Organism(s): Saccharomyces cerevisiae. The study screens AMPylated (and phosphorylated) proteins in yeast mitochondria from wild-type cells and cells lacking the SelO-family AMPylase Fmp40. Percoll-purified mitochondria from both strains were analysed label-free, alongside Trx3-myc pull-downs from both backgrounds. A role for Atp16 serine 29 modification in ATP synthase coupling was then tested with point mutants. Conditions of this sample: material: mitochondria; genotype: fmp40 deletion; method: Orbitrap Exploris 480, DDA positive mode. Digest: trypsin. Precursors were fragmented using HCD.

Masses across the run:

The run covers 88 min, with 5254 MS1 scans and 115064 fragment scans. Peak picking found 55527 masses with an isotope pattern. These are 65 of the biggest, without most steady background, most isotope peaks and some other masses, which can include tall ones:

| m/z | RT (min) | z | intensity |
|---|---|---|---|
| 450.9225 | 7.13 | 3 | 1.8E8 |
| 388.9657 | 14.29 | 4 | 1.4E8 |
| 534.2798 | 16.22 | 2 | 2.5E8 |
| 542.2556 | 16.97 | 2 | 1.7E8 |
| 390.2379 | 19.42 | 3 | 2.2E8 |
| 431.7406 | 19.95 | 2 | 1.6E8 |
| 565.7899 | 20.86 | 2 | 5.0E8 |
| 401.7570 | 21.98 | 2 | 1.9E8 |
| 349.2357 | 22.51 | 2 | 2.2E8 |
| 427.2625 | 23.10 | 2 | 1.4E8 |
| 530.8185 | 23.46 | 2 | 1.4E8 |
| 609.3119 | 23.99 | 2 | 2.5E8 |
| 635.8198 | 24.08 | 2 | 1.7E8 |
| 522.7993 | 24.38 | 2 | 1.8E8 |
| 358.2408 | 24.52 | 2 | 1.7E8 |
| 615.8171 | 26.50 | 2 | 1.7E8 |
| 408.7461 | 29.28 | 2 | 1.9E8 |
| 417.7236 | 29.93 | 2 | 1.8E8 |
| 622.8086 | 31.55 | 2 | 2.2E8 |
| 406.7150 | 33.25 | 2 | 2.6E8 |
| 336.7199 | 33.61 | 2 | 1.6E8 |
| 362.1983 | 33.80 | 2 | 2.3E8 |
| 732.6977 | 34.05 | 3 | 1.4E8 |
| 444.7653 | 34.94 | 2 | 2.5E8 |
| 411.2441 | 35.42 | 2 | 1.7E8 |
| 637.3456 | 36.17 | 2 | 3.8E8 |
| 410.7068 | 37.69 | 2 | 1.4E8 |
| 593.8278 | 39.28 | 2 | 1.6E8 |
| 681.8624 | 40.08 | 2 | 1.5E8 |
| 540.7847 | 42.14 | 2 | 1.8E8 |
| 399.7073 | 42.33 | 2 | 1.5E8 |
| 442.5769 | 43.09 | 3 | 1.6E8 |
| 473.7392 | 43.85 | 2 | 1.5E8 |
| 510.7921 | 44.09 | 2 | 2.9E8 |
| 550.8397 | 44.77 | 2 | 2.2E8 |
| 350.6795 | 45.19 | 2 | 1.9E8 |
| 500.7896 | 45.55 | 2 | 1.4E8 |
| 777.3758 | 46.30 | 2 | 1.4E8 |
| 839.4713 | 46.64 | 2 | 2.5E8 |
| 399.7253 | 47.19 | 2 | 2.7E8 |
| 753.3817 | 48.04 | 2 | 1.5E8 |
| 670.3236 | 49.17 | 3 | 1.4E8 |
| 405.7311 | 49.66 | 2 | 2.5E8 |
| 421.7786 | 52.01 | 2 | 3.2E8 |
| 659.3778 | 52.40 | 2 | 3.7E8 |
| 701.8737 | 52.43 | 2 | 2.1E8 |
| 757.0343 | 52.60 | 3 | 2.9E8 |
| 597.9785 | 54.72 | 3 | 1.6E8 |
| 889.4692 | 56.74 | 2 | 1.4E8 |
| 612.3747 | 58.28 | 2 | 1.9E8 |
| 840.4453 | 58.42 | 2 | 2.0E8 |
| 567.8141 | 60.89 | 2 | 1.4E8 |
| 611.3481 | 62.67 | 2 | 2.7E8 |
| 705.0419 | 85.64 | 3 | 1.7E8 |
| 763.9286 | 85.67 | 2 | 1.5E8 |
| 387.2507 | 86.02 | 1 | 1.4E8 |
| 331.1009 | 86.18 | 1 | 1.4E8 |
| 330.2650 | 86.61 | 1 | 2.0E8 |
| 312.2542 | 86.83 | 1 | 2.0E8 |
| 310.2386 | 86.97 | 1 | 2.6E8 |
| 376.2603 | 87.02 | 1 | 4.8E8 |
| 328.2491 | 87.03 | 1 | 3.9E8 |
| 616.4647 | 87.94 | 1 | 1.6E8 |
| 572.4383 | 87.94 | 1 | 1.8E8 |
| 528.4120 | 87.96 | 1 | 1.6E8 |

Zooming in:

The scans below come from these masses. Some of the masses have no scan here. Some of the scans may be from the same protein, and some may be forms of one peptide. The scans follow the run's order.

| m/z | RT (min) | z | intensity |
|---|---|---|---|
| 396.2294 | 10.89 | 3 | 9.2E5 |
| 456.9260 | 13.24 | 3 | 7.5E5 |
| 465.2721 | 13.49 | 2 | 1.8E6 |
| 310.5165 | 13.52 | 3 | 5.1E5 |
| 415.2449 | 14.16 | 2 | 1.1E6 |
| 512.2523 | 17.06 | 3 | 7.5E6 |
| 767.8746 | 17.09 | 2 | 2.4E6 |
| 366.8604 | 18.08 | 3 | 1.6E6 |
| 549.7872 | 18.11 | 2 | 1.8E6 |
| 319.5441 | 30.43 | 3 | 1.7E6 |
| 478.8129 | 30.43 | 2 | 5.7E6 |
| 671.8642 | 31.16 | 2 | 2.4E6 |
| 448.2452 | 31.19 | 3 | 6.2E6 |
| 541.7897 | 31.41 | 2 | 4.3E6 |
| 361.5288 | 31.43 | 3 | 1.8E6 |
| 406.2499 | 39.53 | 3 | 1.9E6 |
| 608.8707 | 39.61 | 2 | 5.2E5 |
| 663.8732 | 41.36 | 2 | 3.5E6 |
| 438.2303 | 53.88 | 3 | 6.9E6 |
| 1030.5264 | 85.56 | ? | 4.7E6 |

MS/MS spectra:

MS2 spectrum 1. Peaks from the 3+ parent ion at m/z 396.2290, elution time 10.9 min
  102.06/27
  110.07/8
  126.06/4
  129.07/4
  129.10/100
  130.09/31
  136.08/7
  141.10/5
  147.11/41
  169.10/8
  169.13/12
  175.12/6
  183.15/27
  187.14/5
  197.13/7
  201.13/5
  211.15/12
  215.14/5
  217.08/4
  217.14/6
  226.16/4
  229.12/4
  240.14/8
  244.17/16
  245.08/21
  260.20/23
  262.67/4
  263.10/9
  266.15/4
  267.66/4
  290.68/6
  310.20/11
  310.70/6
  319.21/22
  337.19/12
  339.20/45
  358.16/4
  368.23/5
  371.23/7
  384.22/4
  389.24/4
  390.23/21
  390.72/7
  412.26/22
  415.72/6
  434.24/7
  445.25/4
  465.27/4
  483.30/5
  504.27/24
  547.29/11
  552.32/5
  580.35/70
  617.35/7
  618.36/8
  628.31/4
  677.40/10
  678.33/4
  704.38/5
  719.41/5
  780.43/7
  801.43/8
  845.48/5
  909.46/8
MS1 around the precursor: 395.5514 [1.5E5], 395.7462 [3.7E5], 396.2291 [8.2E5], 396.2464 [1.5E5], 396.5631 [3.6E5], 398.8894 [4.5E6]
What each peak is: {"y1": 147.11, "y2": 260.20, "y3": 389.24, "y4": 504.27, "y5": 617.35, "y6": 704.38, "y7": 801.43, "y8++": 465.27, "b4": 483.30, "y1-H2O": 129.10, "y1-NH3": 130.09, "y3-H2O": 371.23, "b2-H2O": 240.14, "b3-H2O": 368.23, "b5-H2O": 552.32, "b7-H2O": 780.43, "b7-H2O++": 390.72, "a1": 102.06, "precursor-H2O+++": 390.23, "internal-LDE": 358.16}
Candidate: EKKPSLDEIK, 0.99
From: Cytochrome B pre-mRNA-processing protein 6 (CBP6, P07253)

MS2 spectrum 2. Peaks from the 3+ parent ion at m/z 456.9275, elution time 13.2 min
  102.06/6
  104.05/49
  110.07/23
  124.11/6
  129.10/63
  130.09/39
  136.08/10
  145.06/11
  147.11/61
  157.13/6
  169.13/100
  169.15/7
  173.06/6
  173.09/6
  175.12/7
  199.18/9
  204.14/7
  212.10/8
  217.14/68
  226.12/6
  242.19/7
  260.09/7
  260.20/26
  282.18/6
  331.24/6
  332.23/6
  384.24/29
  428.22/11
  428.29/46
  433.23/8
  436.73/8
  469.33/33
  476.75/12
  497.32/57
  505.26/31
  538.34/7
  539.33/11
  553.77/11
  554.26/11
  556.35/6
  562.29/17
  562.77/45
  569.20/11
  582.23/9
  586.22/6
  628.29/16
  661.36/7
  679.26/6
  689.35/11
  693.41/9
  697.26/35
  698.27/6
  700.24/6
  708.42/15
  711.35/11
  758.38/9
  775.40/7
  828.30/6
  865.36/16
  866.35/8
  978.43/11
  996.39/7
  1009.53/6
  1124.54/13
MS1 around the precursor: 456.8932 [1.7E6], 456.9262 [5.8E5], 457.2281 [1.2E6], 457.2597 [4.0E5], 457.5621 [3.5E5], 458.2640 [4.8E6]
What each peak is: {"y1": 147.11, "y2": 204.14, "y3": 332.23, "y5": 562.29, "y6": 661.36, "y7": 775.40, "y8++": 436.73, "b4": 384.24, "b5": 497.32, "b7": 708.42, "y1-H2O": 129.10, "y1-NH3": 130.09, "y7-NH3": 758.38, "y8-NH3++": 428.22, "a5": 469.33}
Candidate: RVAGLPNVDDKGK, 0.99
From: Cytochrome B pre-mRNA-processing protein 6 (CBP6, P07253)

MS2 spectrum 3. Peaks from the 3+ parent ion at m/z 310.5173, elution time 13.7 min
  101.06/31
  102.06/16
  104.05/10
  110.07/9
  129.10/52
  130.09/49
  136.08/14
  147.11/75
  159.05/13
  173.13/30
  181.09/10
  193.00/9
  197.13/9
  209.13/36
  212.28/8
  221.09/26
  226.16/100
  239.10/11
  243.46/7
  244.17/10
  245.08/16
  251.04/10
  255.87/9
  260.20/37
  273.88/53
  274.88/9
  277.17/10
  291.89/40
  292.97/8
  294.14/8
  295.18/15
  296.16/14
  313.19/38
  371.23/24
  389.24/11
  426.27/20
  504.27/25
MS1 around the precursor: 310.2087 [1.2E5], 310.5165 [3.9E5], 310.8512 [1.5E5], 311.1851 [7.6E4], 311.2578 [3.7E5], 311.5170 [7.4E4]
Against scan 1, this peptide measures about 257.14 Da lighter. Shared peaks include that scan's y1, y2, y3 and y4. Moved by the same mass: that scan's b4 to 226.16 (b2 here).
What each peak is: {"y1": 147.11, "y2": 260.20, "y3": 389.24, "y4": 504.27, "b2": 226.16, "b3": 313.19, "b4": 426.27, "y1-H2O": 129.10, "y1-NH3": 130.09, "y3-H2O": 371.23, "b2-NH3": 209.13, "b3-H2O": 295.18, "b3-NH3": 296.16, "internal-DE": 245.08, "immonium E": 102.06}
Candidate: KPSLDEIK, 0.99
From: Cytochrome B pre-mRNA-processing protein 6 (CBP6, P07253)

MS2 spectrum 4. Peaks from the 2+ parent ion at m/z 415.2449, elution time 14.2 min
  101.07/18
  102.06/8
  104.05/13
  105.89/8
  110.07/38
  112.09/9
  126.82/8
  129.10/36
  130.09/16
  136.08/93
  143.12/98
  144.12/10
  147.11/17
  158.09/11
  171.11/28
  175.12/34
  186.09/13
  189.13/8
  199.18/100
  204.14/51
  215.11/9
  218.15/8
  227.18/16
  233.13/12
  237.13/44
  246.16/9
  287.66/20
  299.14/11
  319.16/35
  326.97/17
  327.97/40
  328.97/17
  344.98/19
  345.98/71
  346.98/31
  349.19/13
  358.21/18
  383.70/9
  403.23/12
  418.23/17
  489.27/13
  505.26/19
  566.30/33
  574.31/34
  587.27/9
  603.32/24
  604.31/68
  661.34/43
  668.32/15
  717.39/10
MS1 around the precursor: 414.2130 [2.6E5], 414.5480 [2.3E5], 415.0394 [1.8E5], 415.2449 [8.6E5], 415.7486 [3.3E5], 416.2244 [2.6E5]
What each peak is: {"y1": 147.11, "y2": 204.14, "y3": 319.16, "y4": 418.23, "y5": 489.27, "y6": 603.32, "b2": 227.18, "y1-H2O": 129.10, "y1-NH3": 130.09, "a2": 199.18}
Candidate: LINAVDGK, 0.99
From: Cytochrome B pre-mRNA-processing protein 6 (CBP6, P07253)

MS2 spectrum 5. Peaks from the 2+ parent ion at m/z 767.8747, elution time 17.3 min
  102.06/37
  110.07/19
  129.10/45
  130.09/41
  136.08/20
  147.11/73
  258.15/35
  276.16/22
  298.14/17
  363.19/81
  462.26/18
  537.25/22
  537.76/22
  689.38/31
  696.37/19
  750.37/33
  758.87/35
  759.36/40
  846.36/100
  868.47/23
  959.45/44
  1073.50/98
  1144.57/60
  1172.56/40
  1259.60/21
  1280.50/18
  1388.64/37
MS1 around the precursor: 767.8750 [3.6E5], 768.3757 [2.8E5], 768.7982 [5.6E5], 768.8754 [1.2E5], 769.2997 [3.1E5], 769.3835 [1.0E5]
What each peak is: {"y1": 147.11, "y2": 276.16, "y3": 363.19, "y4": 462.26, "y6": 689.38, "b8": 846.36, "b9": 959.45, "b10": 1073.50, "b10++": 537.25, "b11": 1172.56, "b12": 1259.60, "b13": 1388.64, "y1-H2O": 129.10, "y1-NH3": 130.09, "y2-H2O": 258.15, "a11": 1144.57, "precursor-H2O++": 758.87, "precursor-NH3++": 759.36, "immonium E": 102.06}
Candidate: SGSDREVDINVSEK, 0.90
From: Large ribosomal subunit protein uL23m (MRP20, P32387)

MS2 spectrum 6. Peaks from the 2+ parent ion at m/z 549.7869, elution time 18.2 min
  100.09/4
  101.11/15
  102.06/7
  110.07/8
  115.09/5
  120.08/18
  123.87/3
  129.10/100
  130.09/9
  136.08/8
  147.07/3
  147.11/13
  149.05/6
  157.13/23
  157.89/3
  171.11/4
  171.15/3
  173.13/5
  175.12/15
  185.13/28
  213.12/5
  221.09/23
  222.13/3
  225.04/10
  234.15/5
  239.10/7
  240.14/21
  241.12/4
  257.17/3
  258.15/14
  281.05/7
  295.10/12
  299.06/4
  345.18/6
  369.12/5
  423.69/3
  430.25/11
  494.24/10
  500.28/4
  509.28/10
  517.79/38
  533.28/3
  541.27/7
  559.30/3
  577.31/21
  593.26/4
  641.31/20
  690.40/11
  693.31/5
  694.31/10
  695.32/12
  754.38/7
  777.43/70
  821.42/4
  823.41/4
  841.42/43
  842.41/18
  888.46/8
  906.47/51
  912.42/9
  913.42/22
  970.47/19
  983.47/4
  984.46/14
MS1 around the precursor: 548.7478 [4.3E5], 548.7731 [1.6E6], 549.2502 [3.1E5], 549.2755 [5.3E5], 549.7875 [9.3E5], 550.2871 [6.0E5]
What each peak is: {"y1": 175.12, "y4": 494.24, "y5": 641.31, "y6": 754.38, "y7": 841.42, "y8": 970.47, "b2": 258.15, "b3": 345.18, "b7": 777.43, "y5-CH4SO": 577.31, "y6-CH4SO": 690.40, "y7-H2O": 823.41, "y8-CH4SO": 906.47, "b2-H2O": 240.14, "b2-NH3": 241.12, "a1": 101.11, "precursor-CH4SO++": 517.79, "precursor-NH3++": 541.27, "immonium E": 102.06, "immonium F": 120.08}
Candidate: KESLFTAM[+15.9949]R, 0.99
From: Cytochrome B pre-mRNA-processing protein 6 (CBP6, P07253)

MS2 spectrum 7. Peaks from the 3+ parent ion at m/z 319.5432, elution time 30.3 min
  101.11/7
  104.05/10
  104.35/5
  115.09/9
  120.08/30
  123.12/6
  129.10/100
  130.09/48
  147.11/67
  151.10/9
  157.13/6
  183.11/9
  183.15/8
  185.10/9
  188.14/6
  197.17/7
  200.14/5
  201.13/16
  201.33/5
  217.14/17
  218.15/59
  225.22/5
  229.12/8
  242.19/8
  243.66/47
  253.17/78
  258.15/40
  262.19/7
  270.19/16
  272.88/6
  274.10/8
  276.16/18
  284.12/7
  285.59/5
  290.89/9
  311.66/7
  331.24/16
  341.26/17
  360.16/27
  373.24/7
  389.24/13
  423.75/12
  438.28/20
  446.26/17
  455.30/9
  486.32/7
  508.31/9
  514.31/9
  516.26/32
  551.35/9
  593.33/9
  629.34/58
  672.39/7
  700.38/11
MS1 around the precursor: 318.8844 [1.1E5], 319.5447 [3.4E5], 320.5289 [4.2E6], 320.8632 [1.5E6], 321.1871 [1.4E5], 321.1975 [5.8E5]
What each peak is: {"y1": 147.11, "y2": 276.16, "y3": 389.24, "b2": 242.19, "b3": 341.26, "b4": 455.30, "y1-H2O": 129.10, "y1-NH3": 130.09, "y2-H2O": 258.15, "b4-NH3": 438.28, "b5-NH3": 551.35, "a1": 101.11}
Candidate: KLVNLLEK, 0.99
From: Cytochrome B pre-mRNA-processing protein 6 (CBP6, P07253)
Further peaks fit a co-eluting peptide: IRPFDIAK (3+), giving y2 218.15, b2 270.19, y3 331.24, y4 446.26, y5 593.33, b5 629.34

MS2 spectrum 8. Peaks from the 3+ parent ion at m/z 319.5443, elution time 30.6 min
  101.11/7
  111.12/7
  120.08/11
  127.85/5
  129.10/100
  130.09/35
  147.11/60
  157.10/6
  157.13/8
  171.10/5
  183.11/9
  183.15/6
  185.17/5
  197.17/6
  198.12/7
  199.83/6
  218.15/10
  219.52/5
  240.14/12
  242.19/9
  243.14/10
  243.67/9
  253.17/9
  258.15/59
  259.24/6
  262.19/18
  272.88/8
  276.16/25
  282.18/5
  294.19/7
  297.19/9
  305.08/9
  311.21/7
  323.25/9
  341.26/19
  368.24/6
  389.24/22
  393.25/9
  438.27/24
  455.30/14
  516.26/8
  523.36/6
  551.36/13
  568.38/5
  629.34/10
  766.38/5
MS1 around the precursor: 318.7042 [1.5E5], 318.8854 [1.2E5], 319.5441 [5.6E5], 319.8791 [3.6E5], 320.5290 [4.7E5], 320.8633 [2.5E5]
The same precursor as scan 7 and at about the same time. Recurring here: scan 7's b2, b3, b4, y1, y2 and y3.
What each peak is: {"y1": 147.11, "y2": 276.16, "y3": 389.24, "b2": 242.19, "b3": 341.26, "b4": 455.30, "b5": 568.38, "y1-H2O": 129.10, "y1-NH3": 130.09, "y2-H2O": 258.15, "b3-H2O": 323.25, "b4-NH3": 438.27, "b5-NH3": 551.36, "a1": 101.11, "internal-LE": 243.14}
Candidate: KLVNLLEK, 0.99
From: Cytochrome B pre-mRNA-processing protein 6 (CBP6, P07253)

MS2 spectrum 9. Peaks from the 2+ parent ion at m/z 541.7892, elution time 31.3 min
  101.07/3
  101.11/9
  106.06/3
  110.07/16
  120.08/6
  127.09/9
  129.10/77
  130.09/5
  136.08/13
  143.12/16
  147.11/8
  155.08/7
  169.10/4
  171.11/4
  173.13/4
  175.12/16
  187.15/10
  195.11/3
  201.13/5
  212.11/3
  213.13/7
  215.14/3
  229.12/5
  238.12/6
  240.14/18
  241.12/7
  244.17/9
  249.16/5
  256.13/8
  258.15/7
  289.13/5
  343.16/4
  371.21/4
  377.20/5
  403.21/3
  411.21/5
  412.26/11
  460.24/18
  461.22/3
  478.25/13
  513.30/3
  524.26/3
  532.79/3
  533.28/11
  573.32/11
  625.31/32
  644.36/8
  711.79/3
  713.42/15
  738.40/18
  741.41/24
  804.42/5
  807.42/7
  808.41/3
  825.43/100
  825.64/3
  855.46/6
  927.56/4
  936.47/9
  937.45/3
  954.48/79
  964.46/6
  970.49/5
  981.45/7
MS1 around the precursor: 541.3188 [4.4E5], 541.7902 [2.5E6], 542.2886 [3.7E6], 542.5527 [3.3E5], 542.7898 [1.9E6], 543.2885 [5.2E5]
Compared with scan 6, this peptide measures about 16.00 Da lighter. Recurring here: scan 6's b2 and y1. Moved by the same mass: scan 6's y4 to 478.25, y5 to 625.31, y6 to 738.40, y7 to 825.43, y8 to 954.48.
What each peak is: {"y1": 175.12, "y3": 377.20, "y4": 478.25, "y5": 625.31, "y6": 738.40, "y7": 825.43, "y8": 954.48, "b2": 258.15, "y2-NH3": 289.13, "y4-H2O": 460.24, "y4-NH3": 461.22, "y7-H2O": 807.42, "y7-NH3": 808.41, "y8-H2O": 936.47, "y8-NH3": 937.45, "b2-H2O": 240.14, "b2-NH3": 241.12, "a1": 101.11, "precursor-H2O++": 532.79, "precursor-NH3++": 533.28, "internal-SL-CO": 173.13, "internal-SL": 201.13, "immonium F": 120.08}
Candidate: KESLFTAMR, 0.99
From: Cytochrome B pre-mRNA-processing protein 6 (CBP6, P07253)
Further peaks fit a co-eluting peptide: GPTISLTPAPK (2+), giving y1 147.11, b2 155.08, y2 244.17, b3 256.13, y4 412.26, y5 513.30, y7 713.42, y9 927.56

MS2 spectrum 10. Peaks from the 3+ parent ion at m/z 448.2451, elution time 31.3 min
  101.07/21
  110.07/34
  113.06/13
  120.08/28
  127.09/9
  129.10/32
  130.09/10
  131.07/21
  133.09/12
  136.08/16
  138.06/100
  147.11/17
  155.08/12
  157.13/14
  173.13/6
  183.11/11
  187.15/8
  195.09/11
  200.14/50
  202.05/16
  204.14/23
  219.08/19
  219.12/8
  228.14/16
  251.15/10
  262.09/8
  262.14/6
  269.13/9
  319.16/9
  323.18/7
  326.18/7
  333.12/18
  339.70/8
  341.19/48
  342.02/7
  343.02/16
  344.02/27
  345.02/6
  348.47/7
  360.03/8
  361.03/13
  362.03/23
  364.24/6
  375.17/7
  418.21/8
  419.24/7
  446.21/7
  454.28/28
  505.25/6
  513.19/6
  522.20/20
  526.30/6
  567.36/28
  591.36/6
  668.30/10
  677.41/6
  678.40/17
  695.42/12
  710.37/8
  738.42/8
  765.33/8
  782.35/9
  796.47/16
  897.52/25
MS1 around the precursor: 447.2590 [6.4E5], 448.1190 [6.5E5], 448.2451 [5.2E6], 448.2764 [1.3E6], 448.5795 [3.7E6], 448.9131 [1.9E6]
What each peak is: {"y1": 147.11, "y2": 204.14, "y3": 341.19, "y4": 454.28, "y5": 567.36, "y6": 695.42, "y7": 796.47, "y8": 897.52, "b2": 219.08, "b3": 333.12, "b4": 446.21, "y1-H2O": 129.10, "y1-NH3": 130.09, "y3-H2O": 323.18, "y6-NH3": 678.40, "y6-NH3++": 339.70, "b2-CH4SO": 155.08, "b3-CH4SO": 269.13, "internal-LLH": 364.24, "internal-M[+15.9949]NI": 375.17, "immonium Q": 101.07, "immonium H": 110.07}
Candidate: AM[+15.9949]NITTQLLHGK, 0.99
From: Large ribosomal subunit protein uL23m (MRP20, P32387)

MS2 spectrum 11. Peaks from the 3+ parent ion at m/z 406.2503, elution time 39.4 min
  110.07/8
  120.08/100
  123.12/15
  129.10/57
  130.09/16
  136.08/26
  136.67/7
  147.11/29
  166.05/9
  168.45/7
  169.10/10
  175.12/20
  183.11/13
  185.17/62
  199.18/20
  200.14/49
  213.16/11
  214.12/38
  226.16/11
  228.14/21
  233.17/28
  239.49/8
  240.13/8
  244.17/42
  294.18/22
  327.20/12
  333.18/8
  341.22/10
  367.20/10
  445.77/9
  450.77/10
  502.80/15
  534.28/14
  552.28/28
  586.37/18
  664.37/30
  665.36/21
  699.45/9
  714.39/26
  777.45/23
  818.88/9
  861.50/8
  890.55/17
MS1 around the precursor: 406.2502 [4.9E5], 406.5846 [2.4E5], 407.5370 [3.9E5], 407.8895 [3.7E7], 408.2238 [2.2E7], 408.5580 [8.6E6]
What each peak is: {"y1": 147.11, "y2": 244.17, "y5": 664.37, "y6": 777.45, "y7": 890.55, "y7++": 445.77, "y8++": 502.80, "b2": 213.16, "b3": 327.20, "y1-H2O": 129.10, "y1-NH3": 130.09, "y2-H2O": 226.16, "a2": 185.17, "internal-NLL": 341.22, "immonium Y": 136.08}
Candidate: LVNLLEKYPK, 0.99
From: Cytochrome B pre-mRNA-processing protein 6 (CBP6, P07253)

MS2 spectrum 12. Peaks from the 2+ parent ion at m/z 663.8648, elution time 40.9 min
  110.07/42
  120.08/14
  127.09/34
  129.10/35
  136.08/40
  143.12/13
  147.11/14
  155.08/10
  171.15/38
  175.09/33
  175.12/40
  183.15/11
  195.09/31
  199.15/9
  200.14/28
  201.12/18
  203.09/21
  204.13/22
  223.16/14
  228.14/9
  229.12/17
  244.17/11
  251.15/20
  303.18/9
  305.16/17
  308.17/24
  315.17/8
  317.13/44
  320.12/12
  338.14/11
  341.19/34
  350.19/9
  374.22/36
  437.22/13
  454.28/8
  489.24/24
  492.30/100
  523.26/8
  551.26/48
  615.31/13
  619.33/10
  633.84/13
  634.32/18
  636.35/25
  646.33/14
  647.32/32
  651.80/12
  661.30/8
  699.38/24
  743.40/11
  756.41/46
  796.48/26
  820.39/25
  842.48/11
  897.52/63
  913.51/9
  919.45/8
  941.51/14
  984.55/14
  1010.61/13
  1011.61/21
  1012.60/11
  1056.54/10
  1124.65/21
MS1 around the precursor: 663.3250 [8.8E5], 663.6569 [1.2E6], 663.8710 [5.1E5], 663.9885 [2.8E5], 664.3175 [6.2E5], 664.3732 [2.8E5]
Against scan 10, the neutral mass is about 16.00 Da lighter. Recurring here: scan 10's y1, y2, y3, y4, y7 and y8. Shifted by that mass: that scan's b2 to 203.09, b3 to 317.13.
What each peak is: {"y1": 147.11, "y2": 204.13, "y3": 341.19, "y4": 454.28, "y7": 796.48, "y8": 897.52, "y9": 1010.61, "y10": 1124.65, "b2": 203.09, "b3": 317.13, "y1-H2O": 129.10, "a2": 175.09, "internal-LHG": 308.17, "internal-QLLH": 492.30, "immonium H": 110.07}
Candidate: AMNITTQLLHGK, 0.99
From: Large ribosomal subunit protein uL23m (MRP20, P32387)

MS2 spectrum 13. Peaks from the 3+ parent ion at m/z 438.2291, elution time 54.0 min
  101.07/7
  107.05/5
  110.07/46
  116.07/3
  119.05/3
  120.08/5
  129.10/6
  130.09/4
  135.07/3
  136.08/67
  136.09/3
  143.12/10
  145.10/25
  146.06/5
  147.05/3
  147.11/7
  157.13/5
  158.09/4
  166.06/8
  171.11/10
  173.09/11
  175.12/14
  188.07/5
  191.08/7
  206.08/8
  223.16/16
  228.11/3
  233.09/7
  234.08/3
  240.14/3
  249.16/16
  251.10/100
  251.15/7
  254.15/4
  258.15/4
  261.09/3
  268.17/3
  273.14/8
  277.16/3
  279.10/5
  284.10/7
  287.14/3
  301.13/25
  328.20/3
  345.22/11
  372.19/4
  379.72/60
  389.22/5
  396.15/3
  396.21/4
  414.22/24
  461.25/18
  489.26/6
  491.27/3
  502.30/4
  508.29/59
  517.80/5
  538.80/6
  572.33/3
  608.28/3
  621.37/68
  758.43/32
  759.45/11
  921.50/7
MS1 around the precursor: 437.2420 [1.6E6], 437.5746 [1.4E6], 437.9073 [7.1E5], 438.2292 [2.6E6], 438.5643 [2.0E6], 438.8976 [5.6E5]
What each peak is: {"y1": 175.12, "y3": 345.22, "y4": 508.29, "y5": 621.37, "y6": 758.43, "y6++": 379.72, "y7": 921.50, "y7++": 461.25, "y8++": 517.80, "b2": 279.10, "y1-NH3": 158.09, "y3-NH3": 328.20, "y4-NH3": 491.27, "b2-H2O": 261.09, "a2": 251.10, "internal-GL-CO": 143.12, "internal-GL": 171.11, "internal-HI-CO": 223.16, "internal-YL-CO": 249.16, "internal-HI": 251.15, "internal-YH-CO": 273.14, "internal-YL": 277.16, "internal-YH": 301.13, "internal-LYH": 414.22, "immonium H": 110.07, "immonium Y": 136.08}
Candidate: DYLYHIYGLR, 0.99
From: Large ribosomal subunit protein uL23m (MRP20, P32387)

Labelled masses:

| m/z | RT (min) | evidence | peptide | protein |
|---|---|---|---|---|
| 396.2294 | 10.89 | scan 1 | EKKPSLDEIK | CBP6 |
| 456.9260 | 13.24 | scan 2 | RVAGLPNVDDKGK | CBP6 |
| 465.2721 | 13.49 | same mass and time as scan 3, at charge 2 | KPSLDEIK | CBP6 |
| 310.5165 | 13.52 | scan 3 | KPSLDEIK | CBP6 |
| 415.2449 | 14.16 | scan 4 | LINAVDGK | CBP6 |
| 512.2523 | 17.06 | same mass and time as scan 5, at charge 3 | SGSDREVDINVSEK | MRP20 |
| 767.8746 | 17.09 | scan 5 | SGSDREVDINVSEK | MRP20 |
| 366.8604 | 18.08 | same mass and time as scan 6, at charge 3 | KESLFTAM[+15.9949]R | CBP6 |
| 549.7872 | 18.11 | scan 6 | KESLFTAM[+15.9949]R | CBP6 |
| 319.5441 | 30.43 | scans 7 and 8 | KLVNLLEK | CBP6 |
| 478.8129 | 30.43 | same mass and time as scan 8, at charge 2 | KLVNLLEK | CBP6 |
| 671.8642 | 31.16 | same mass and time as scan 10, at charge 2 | AM[+15.9949]NITTQLLHGK | MRP20 |
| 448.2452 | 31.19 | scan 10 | AM[+15.9949]NITTQLLHGK | MRP20 |
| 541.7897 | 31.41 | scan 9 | KESLFTAMR | CBP6 |
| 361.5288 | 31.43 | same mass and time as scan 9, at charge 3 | KESLFTAMR | CBP6 |
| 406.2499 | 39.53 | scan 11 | LVNLLEKYPK | CBP6 |
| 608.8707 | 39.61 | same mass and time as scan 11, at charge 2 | LVNLLEKYPK | CBP6 |
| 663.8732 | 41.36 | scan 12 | AMNITTQLLHGK | MRP20 |
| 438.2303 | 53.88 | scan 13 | DYLYHIYGLR | MRP20 |
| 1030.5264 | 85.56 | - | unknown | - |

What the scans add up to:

- Scans 1, 2, 3, 4, 6, 7, 8, 9 and 11: 7 peptides of Cytochrome B pre-mRNA-processing protein 6 (CBP6, P07253). These scans cover residues 13-23, 42-54, 58-67, 139-146 and 148-156 of its 162 residues.
- Scans 5, 10, 12 and 13: 3 peptides of Large ribosomal subunit protein uL23m (MRP20, P32387). These scans cover residues 48-61 and 120-141 of its 263 residues.